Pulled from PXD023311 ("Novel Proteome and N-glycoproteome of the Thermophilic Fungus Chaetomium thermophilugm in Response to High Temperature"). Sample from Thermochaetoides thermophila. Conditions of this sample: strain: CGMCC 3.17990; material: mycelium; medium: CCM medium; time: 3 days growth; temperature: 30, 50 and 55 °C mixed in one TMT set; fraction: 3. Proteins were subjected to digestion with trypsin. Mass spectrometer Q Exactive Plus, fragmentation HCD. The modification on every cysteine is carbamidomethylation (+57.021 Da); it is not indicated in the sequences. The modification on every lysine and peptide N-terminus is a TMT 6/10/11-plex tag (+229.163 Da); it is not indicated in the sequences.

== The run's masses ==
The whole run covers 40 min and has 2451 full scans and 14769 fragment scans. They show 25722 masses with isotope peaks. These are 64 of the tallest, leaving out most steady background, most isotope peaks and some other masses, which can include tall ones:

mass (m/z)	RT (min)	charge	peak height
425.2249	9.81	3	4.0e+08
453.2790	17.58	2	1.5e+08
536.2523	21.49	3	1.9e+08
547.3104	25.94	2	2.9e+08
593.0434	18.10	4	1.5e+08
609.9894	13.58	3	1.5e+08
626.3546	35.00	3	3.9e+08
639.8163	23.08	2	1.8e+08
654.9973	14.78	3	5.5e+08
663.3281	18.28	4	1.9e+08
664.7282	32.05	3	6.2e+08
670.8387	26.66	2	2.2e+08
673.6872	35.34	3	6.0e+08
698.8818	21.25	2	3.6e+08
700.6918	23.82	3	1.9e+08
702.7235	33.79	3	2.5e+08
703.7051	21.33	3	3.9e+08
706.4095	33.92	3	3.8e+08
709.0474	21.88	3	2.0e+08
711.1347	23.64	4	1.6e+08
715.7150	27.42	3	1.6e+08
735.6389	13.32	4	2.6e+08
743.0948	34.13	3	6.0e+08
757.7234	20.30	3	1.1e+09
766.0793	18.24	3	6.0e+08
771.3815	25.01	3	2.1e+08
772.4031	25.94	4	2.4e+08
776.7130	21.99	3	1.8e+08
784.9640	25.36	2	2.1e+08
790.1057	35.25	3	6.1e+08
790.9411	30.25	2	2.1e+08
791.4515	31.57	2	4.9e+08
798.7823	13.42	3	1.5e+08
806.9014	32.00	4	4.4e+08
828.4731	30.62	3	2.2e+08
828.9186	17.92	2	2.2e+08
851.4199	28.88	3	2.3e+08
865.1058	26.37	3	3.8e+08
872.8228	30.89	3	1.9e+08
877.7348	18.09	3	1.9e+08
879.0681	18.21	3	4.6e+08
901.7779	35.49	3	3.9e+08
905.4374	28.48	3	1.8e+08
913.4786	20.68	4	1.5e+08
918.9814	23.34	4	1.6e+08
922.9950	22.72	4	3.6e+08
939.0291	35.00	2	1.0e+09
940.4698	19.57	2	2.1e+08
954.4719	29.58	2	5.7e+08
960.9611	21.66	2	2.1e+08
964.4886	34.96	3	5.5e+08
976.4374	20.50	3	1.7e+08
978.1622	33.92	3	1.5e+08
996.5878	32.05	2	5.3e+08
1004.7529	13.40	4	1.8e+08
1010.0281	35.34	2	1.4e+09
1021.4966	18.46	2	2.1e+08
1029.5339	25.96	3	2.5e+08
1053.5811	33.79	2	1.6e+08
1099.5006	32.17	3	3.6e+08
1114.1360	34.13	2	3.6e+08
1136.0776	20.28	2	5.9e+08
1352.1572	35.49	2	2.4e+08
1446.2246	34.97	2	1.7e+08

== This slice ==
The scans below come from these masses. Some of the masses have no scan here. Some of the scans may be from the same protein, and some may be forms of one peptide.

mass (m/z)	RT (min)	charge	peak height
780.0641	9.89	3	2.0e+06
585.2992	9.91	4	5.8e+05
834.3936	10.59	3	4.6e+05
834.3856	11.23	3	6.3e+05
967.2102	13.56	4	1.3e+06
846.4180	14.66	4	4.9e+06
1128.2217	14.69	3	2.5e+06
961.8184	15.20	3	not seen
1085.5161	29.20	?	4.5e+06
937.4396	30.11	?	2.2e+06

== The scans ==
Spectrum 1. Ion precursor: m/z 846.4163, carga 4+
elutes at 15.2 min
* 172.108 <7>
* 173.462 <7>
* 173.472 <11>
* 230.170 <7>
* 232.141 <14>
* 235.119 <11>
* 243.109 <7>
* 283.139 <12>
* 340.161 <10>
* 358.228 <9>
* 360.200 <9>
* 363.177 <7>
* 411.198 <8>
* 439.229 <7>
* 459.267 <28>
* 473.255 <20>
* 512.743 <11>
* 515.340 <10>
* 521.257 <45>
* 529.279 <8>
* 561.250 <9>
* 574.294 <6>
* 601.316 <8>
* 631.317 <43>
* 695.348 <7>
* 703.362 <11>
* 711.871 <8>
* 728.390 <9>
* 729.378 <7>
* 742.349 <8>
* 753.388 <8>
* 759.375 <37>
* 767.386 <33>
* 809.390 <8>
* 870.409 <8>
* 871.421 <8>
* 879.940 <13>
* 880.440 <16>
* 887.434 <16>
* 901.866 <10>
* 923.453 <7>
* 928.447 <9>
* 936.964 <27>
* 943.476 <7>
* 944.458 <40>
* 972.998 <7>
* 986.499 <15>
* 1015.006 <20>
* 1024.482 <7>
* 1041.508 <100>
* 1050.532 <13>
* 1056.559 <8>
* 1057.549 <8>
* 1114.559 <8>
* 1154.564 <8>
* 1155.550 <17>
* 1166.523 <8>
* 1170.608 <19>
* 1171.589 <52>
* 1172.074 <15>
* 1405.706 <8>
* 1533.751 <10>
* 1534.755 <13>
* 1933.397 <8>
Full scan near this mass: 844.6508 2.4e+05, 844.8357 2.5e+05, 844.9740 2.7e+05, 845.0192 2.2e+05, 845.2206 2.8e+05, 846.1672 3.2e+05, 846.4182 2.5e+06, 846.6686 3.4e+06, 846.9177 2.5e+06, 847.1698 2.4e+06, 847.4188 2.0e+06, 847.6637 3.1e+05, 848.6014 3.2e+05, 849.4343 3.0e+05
Suggested sequence: QN[Deamidated]QQTNLNPHQPQNVGAQNPGQQGDVQGR (prob. 98%)
Protein: Protein-lysine N-methyltransferase EFM4 (EFM4, G0S6J0, Chaetomium thermophilum)
Identified fragments: intact tag 230.170 | y2 232.141 | int. PH 235.119 | int. QN 243.109 | int. PGQ 283.139 | int. PQN 340.161 | b1 358.228 | y3 360.200 | int. PHQ 363.177 | int. AQNP 411.198 | int. NLNP 439.229 | y4 459.267 | b2 473.255 | y10-NH3²⁺ 512.743 | y10²⁺ 521.257 | y5 574.294 | b3 601.316 | y6 631.317 | b10²⁺ 703.362 | b4 729.378 | y7-NH3 742.349 | y7 759.375 | b11²⁺ 767.386 | y8-NH3 870.409 | b13-NH3²⁺ 871.421 | b13²⁺ 879.940 | b13²⁺ iso1 880.440 | y8 887.434 | b14-NH3²⁺ 928.447 | b14²⁺ 936.964 | b6 944.458 | b15²⁺ 986.499 | b16²⁺ 1015.006 | y10-NH3 1024.482 | y10 1041.508 | b17²⁺ 1050.532 | b7 1057.549 | b18²⁺ 1114.559 | b8-NH3 1154.564 | y11 1155.550 | b8 1171.589 | b10 1405.706 | b11 1533.751 | b11 iso1 1534.755

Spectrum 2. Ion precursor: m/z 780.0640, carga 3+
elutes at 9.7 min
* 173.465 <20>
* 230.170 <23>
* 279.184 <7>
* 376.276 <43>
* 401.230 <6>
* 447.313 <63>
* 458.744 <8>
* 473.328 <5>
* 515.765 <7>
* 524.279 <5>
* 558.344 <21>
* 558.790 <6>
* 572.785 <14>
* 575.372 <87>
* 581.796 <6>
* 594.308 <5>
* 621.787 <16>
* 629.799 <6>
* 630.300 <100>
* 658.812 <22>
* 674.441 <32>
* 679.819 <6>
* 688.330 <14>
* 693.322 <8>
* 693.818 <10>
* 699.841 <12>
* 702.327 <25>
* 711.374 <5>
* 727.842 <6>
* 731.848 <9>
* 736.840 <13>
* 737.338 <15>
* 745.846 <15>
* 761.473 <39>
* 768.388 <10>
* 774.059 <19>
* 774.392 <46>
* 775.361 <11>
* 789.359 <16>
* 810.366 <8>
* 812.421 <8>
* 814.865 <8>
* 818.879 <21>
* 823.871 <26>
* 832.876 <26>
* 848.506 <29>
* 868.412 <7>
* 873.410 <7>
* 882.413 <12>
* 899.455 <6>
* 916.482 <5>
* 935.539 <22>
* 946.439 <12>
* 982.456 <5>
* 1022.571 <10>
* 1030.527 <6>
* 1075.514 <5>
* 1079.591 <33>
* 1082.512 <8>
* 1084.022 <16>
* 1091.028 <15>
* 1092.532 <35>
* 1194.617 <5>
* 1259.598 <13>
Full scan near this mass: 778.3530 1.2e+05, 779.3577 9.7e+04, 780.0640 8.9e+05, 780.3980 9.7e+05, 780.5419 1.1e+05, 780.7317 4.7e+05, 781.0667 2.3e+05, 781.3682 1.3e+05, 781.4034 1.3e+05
Suggested sequence: RNNNTSNNN[Deamidated]GSSSSVQAK (prob. 99%)
Protein: Protein-lysine N-methyltransferase EFM4 (EFM4, G0S6J0, Chaetomium thermophilum)
Identified fragments: intact tag 230.170 | y1 376.276 | y2 447.313 | b6²⁺ 458.744 | b7²⁺ 515.765 | y3-NH3 558.344 | b8²⁺ 572.785 | y3 575.372 | b9-NH3²⁺ 621.787 | b9²⁺ 630.300 | b10²⁺ 658.812 | y4 674.441 | b11-H2O²⁺ 693.322 | b11-NH3²⁺ 693.818 | b11²⁺ 702.327 | b4-NH3 711.374 | b12-H2O²⁺ 736.840 | b12-NH3²⁺ 737.338 | b12²⁺ 745.846 | y5 761.473 | precursor-H2O³⁺ 774.059 | precursor-NH3³⁺ 774.392 | b13²⁺ 789.359 | b5-NH3 812.421 | b14-H2O²⁺ 823.871 | b14²⁺ 832.876 | y6 848.506 | b15-H2O²⁺ 873.410 | b15²⁺ 882.413 | b6-NH3 899.455 | b6 916.482 | y7 935.539 | b16²⁺ 946.439 | y8 1022.571 | b7 1030.527 | y9 1079.591 | y10 1194.617 | b9 1259.598

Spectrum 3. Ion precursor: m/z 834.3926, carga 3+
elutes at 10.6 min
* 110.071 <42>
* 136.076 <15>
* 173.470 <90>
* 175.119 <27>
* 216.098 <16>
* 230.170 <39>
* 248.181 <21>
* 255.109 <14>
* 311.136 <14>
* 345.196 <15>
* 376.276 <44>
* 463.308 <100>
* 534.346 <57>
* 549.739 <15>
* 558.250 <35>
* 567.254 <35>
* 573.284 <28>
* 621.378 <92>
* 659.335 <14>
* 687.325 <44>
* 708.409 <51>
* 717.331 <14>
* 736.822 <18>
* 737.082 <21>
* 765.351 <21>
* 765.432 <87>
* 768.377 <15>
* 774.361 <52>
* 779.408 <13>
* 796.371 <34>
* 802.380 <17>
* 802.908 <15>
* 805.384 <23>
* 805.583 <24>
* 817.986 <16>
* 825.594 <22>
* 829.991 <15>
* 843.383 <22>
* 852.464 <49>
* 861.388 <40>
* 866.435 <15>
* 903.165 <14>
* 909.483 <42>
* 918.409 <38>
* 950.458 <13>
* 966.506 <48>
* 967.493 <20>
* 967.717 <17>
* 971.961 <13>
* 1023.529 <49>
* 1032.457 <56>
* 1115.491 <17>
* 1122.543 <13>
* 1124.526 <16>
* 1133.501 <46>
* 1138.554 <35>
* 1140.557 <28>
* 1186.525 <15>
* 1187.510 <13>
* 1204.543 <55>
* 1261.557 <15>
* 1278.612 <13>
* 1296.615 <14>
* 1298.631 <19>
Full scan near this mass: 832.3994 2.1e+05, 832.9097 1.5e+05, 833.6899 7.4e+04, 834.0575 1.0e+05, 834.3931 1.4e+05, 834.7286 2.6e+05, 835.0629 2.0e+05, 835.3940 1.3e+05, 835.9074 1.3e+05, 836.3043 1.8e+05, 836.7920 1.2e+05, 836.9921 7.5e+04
Suggested sequence: DNNNSSGNTAGTN[Deamidated]GGGSGSSASK at M+1 (prob. 90%)
Protein: Protein-lysine N-methyltransferase EFM4 (EFM4, G0S6J0, Chaetomium thermophilum)
Identified fragments: int. NT 216.098 | intact tag 230.170 | b1 345.196 | y1 376.276 | y2 463.308 | y3 534.346 | b3 573.284 | y4 621.378 | a4 659.335 | b4 687.325 | y5 708.409 | y6 765.432 | b5 774.361 | b6-H2O 843.383 | y7 852.464 | b6 861.388 | y8 909.483 | b7 918.409 | y9 966.506 | y10 1023.529 | b8 1032.457 | b9-H2O 1115.491 | b9 1133.501 | y11 1138.554 | b10-H2O 1186.525 | b10-NH3 1187.510 | b10 1204.543 | b11 1261.557 | y13-H2O 1278.612 | y13 1296.615

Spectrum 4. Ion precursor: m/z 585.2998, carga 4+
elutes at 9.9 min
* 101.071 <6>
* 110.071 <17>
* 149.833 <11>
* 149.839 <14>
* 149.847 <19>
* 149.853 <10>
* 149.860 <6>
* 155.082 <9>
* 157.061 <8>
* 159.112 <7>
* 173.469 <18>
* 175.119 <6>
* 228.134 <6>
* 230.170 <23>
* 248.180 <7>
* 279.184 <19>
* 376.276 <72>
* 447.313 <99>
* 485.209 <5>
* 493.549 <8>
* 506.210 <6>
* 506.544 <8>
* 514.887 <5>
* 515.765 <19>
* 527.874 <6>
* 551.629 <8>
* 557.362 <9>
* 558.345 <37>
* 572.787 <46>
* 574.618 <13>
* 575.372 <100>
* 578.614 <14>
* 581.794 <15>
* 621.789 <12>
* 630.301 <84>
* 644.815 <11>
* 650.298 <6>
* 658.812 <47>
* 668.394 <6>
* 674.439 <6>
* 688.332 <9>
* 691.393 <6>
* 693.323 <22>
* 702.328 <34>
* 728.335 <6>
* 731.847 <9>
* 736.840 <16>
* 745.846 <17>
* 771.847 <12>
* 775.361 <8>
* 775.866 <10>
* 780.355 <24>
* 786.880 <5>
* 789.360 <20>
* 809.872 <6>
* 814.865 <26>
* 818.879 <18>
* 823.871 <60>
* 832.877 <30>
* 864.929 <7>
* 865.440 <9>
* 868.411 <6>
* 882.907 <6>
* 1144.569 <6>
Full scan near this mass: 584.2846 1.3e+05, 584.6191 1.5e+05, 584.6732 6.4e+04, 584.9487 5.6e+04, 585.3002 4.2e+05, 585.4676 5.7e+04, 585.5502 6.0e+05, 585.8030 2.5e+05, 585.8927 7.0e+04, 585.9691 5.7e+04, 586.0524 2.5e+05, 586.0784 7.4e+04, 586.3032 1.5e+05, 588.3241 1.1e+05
The same neutral mass as scan 2, in a different charge state and at about the same time. The peaks in common include scan 2's b11²⁺, b12²⁺, b13²⁺, b14²⁺, y1, y2, y3 and y4.
Suggested sequence: RNNNTSNNN[Deamidated]GSSSSVQAK (prob. 98%)
Protein: Protein-lysine N-methyltransferase EFM4 (EFM4, G0S6J0, Chaetomium thermophilum)
Identified fragments: immonium Q 101.071 | int. VQ 228.134 | intact tag 230.170 | y1 376.276 | y2 447.313 | b7²⁺ 515.765 | y3-H2O 557.362 | y3-NH3 558.345 | b8²⁺ 572.787 | y3 575.372 | b9-NH3²⁺ 621.789 | b9²⁺ 630.301 | b10-NH3²⁺ 650.298 | b10²⁺ 658.812 | y4 674.439 | b11-H2O²⁺ 693.323 | b11²⁺ 702.328 | b12-H2O²⁺ 736.840 | b12²⁺ 745.846 | b13-H2O²⁺ 780.355 | b13²⁺ 789.360 | b14-H2O²⁺ 823.871 | b14²⁺ 832.877 | b8 1144.569

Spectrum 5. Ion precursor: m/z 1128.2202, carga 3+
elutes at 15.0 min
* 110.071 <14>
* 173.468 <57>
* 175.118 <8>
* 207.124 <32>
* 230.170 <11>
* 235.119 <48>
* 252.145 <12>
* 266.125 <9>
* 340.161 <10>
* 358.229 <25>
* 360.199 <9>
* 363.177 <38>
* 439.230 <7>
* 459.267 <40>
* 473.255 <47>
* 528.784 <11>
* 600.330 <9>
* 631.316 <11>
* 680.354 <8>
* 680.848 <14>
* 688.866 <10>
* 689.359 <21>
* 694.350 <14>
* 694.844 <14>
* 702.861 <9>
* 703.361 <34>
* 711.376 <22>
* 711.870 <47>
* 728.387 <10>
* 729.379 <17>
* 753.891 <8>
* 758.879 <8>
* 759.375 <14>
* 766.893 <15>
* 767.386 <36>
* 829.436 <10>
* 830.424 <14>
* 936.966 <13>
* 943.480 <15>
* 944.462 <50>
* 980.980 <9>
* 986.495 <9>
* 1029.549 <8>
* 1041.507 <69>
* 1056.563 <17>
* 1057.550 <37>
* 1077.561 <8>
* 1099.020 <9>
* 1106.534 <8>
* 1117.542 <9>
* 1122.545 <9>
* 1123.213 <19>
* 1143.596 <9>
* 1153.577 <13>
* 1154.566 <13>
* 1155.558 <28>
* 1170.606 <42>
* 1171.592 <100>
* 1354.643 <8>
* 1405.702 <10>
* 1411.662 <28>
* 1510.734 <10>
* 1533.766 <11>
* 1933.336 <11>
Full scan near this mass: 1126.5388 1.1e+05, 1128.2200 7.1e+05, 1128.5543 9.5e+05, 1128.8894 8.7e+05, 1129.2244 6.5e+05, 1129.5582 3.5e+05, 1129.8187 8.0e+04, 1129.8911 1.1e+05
The same neutral mass as scan 1, at another charge and at about the same time. A modification may sit on another residue here, which would move the fragments between the two sites. Shared peaks include scan 1's b14²⁺, b15²⁺, y3, y4, y6, y7, y10 and y11.
Suggested sequence: QNQQTNLN[Deamidated]PHQPQNVGAQNPGQQGDVQGR (prob. 90%); or QN[Deamidated]QQTNLNPHQPQNVGAQNPGQQGDVQGR (prob. 5%)
The site of the modification is ambiguous.
Protein: Protein-lysine N-methyltransferase EFM4 (EFM4, G0S6J0, Chaetomium thermophilum)
Identified fragments, assuming the first: immonium H 110.071 | y1 175.118 | int. PH-CO 207.124 | intact tag 230.170 | int. PH 235.119 | int. HQ 266.125 | int. PQN 340.161 | b1 358.229 | y3 360.199 | int. PHQ 363.177 | int. PQNV 439.230 | y4 459.267 | b3 600.330 | y6 631.316 | b10-H2O²⁺ 694.350 | b10-NH3²⁺ 694.844 | b10²⁺ 703.361 | b4 728.387 | y7 759.375 | b11²⁺ 767.386 | b5 829.436 | b14²⁺ 936.966 | b6 943.480 | y9 944.462 | b15²⁺ 986.495 | y10 1041.507 | b7 1056.563 | y21²⁺ 1106.534 | precursor-NH3³⁺ 1122.545 | a8 1143.596 | b8-H2O 1153.577 | b8-NH3 1154.566 | y11 1155.558 | b8 1171.592 | y13 1354.643 | b10 1405.702 | y14 1411.662 | y15 1510.734 | b11 1533.766

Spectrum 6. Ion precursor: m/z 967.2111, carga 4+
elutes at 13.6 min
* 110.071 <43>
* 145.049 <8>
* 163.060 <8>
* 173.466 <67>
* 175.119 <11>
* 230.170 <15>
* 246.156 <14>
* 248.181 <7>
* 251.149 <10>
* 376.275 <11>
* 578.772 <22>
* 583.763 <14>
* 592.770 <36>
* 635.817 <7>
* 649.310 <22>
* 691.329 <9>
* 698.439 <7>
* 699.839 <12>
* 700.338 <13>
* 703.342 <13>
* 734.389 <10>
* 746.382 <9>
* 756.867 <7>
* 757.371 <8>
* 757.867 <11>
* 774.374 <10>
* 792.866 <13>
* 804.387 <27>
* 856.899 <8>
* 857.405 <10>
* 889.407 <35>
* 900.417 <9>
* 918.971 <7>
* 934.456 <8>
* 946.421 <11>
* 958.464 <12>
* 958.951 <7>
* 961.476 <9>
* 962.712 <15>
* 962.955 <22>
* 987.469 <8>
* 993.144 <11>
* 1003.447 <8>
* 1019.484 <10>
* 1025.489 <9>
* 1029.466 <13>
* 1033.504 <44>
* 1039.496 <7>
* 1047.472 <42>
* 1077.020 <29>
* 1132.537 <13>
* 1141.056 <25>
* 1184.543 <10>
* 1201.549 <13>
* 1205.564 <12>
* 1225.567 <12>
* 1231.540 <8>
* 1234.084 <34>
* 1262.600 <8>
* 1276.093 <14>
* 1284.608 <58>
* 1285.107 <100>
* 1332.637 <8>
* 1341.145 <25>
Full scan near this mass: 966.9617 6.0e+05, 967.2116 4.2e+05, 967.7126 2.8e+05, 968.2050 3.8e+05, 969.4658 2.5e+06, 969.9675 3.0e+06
Suggested sequence: ACNQAN[Deamidated]GTHLTGEQSPQQVQQRPNADASSPSEAR at M+1 (prob. 90%)
Protein: Uncharacterized protein (CTHT_0023310, G0S4S0, Chaetomium thermophilum)
Identified fragments: immonium H 110.071 | y1 175.119 | intact tag 230.170 | y2 246.156 | int. HL 251.149 | b9-H2O²⁺ 583.763 | b9²⁺ 592.770 | b10²⁺ 649.310 | b11-NH3²⁺ 691.329 | b11²⁺ 699.839 | b11²⁺ iso1 700.338 | b4 703.342 | a5 746.382 | b5 774.374 | b13²⁺ 792.866 | y8 804.387 | b14²⁺ 856.899 | b14²⁺ iso1 857.405 | b6 889.407 | b15²⁺ 900.417 | b7 946.421 | precursor-NH3⁴⁺ 962.712 | precursor-NH3⁴⁺ iso1 962.955 | a8 1019.484 | b8-H2O 1029.466 | y19²⁺ 1033.504 | b8 1047.472 | y20²⁺ 1077.020 | y21-NH3²⁺ 1132.537 | y21²⁺ 1141.056 | b9 1184.543 | y12 1201.549 | y22²⁺ 1205.564 | y23-NH3²⁺ 1225.567 | y23²⁺ 1234.084 | y24-NH3²⁺ 1276.093 | y24²⁺ 1284.608 | y24²⁺ iso1 1285.107 | b22²⁺ 1332.637 | y25²⁺ 1341.145

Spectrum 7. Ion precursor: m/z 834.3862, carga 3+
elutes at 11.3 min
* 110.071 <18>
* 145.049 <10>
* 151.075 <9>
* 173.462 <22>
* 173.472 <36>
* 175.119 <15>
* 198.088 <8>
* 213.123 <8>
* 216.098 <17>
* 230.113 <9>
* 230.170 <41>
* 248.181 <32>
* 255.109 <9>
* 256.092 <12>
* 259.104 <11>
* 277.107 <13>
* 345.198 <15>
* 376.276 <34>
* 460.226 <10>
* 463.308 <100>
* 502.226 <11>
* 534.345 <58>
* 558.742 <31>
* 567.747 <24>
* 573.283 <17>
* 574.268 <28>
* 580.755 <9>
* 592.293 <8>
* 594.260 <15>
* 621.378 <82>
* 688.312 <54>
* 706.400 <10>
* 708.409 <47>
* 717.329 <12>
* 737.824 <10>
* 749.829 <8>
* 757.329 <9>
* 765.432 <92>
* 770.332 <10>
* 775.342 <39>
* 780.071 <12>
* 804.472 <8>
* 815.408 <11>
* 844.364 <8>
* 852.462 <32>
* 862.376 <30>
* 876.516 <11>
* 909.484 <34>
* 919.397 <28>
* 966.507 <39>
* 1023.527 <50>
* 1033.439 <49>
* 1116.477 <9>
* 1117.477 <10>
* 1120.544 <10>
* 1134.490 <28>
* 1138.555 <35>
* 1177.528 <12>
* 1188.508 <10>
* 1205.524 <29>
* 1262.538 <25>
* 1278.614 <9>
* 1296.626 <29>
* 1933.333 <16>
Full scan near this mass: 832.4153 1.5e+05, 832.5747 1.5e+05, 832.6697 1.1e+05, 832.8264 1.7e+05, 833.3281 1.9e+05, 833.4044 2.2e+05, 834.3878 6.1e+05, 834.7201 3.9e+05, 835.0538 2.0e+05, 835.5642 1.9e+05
Suggested sequence: DN[Deamidated]NNSSGNTAGTN[Deamidated]GGGSGSSASK (prob. 85%); or DNNN[Deamidated]SSGNTAGTN[Deamidated]GGGSGSSASK (prob. 5%); or DNN[Deamidated]NSSGNTAGTN[Deamidated]GGGSGSSASK (prob. 5%)
The site of the modification is ambiguous.
Protein: Protein-lysine N-methyltransferase EFM4 (EFM4, G0S6J0, Chaetomium thermophilum)
Identified fragments, assuming the first: int. NT-H2O 198.088 | int. NT 216.098 | int. TAG 230.113 | intact tag 230.170 | int. SGN 259.104 | b1 345.198 | y1 376.276 | b2 460.226 | y2 463.308 | y3 534.345 | b3 574.268 | y4 621.378 | b4 688.312 | y5 708.409 | b5-H2O 757.329 | y6 765.432 | b5 775.342 | b6-H2O 844.364 | y7 852.462 | b6 862.376 | y8 909.484 | b7 919.397 | y9 966.507 | y10 1023.527 | b8 1033.439 | b9-H2O 1116.477 | b9-H2O iso1 1117.477 | y11-H2O 1120.544 | b9 1134.490 | y11 1138.555 | a10 1177.528 | b10-NH3 1188.508 | b10 1205.524 | b11 1262.538 | y13-H2O 1278.614 | y13 1296.626

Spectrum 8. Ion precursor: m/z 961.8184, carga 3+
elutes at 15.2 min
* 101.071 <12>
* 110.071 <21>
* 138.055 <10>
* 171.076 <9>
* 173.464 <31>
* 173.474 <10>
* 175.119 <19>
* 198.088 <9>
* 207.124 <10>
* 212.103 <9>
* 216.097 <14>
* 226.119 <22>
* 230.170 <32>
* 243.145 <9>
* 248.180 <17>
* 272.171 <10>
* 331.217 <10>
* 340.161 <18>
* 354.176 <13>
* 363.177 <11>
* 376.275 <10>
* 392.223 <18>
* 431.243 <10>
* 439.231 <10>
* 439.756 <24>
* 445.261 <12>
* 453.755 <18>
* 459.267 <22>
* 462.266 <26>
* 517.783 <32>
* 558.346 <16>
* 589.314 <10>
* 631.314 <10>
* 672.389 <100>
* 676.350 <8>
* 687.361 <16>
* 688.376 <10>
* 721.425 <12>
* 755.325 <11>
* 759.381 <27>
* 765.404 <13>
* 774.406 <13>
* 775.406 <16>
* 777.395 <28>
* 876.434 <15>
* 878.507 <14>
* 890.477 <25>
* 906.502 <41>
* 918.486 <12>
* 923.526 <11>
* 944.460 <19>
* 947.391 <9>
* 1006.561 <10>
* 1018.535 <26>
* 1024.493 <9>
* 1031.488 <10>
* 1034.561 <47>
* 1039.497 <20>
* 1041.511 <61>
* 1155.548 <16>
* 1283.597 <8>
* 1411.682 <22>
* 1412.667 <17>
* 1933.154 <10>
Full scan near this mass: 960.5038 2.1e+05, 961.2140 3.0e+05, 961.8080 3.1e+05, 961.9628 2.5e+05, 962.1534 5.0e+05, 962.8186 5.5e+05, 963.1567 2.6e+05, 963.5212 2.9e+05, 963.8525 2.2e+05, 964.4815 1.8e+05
Against scan 1, the neutral mass is about 499.20 Da lighter. Shared peaks include scan 1's y4, y6, y7, y10 and y11. Shifted by that mass, divided by the ion's charge: that scan's b6 to 445.261 (b2 here), b7 to 558.346 (b3 here), b8 to 672.389 (b4 here), b10 to 906.502 (b6 here), b10²⁺ to 453.755 (b6²⁺ here).
Suggested sequence: TNLNPHQPQNVGAQNPGQQGDVQGR (prob. 99%)
Protein: Protein-lysine N-methyltransferase EFM4 (EFM4, G0S6J0, Chaetomium thermophilum)
Identified fragments: immonium Q 101.071 | immonium H 110.071 | y1 175.119 | int. NP 212.103 | int. QP 226.119 | intact tag 230.170 | b1 331.217 | int. PQN 340.161 | int. QPQ 354.176 | int. PHQ 363.177 | int. NLNP 439.231 | b2 445.261 | b6²⁺ 453.755 | y4 459.267 | b7²⁺ 517.783 | b3 558.346 | y6 631.314 | b4 672.389 | b10²⁺ 687.361 | y7 759.381 | b12²⁺ 765.404 | a6 878.507 | b6 906.502 | y9 944.460 | a7 1006.561 | y10-NH3 1024.493 | b7 1034.561 | y10 1041.511 | y11 1155.548 | y12 1283.597 | y14 1411.682

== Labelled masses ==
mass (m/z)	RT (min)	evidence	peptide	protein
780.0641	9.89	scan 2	RNNNTSNNN[Deamidated]GSSSSVQAK	EFM4
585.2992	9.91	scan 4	RNNNTSNNN[Deamidated]GSSSSVQAK	EFM4
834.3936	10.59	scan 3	DNNNSSGNTAGTN[Deamidated]GGGSGSSASK at M+1	EFM4
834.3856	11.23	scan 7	DN[Deamidated]NNSSGNTAGTN[Deamidated]GGGSGSSASK (site uncertain)	EFM4
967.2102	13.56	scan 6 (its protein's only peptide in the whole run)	ACNQAN[Deamidated]GTHLTGEQSPQQVQQRPNADASSPSEAR at M+1	Uncharacterized protein (G0S4S0) (rests on one peptide)
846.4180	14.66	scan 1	QN[Deamidated]QQTNLNPHQPQNVGAQNPGQQGDVQGR	EFM4
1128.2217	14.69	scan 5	QNQQTNLN[Deamidated]PHQPQNVGAQNPGQQGDVQGR (site uncertain)	EFM4
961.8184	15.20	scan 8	TNLNPHQPQNVGAQNPGQQGDVQGR	EFM4
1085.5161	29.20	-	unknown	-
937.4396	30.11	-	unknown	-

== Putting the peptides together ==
- Scans 1, 2, 3, 4, 5, 7 and 8: 4 peptides of Protein-lysine N-methyltransferase EFM4 (EFM4, G0S6J0, Chaetomium thermophilum). These scans cover residues 568-596, 911-933 and 943-960 of its 1237 residues.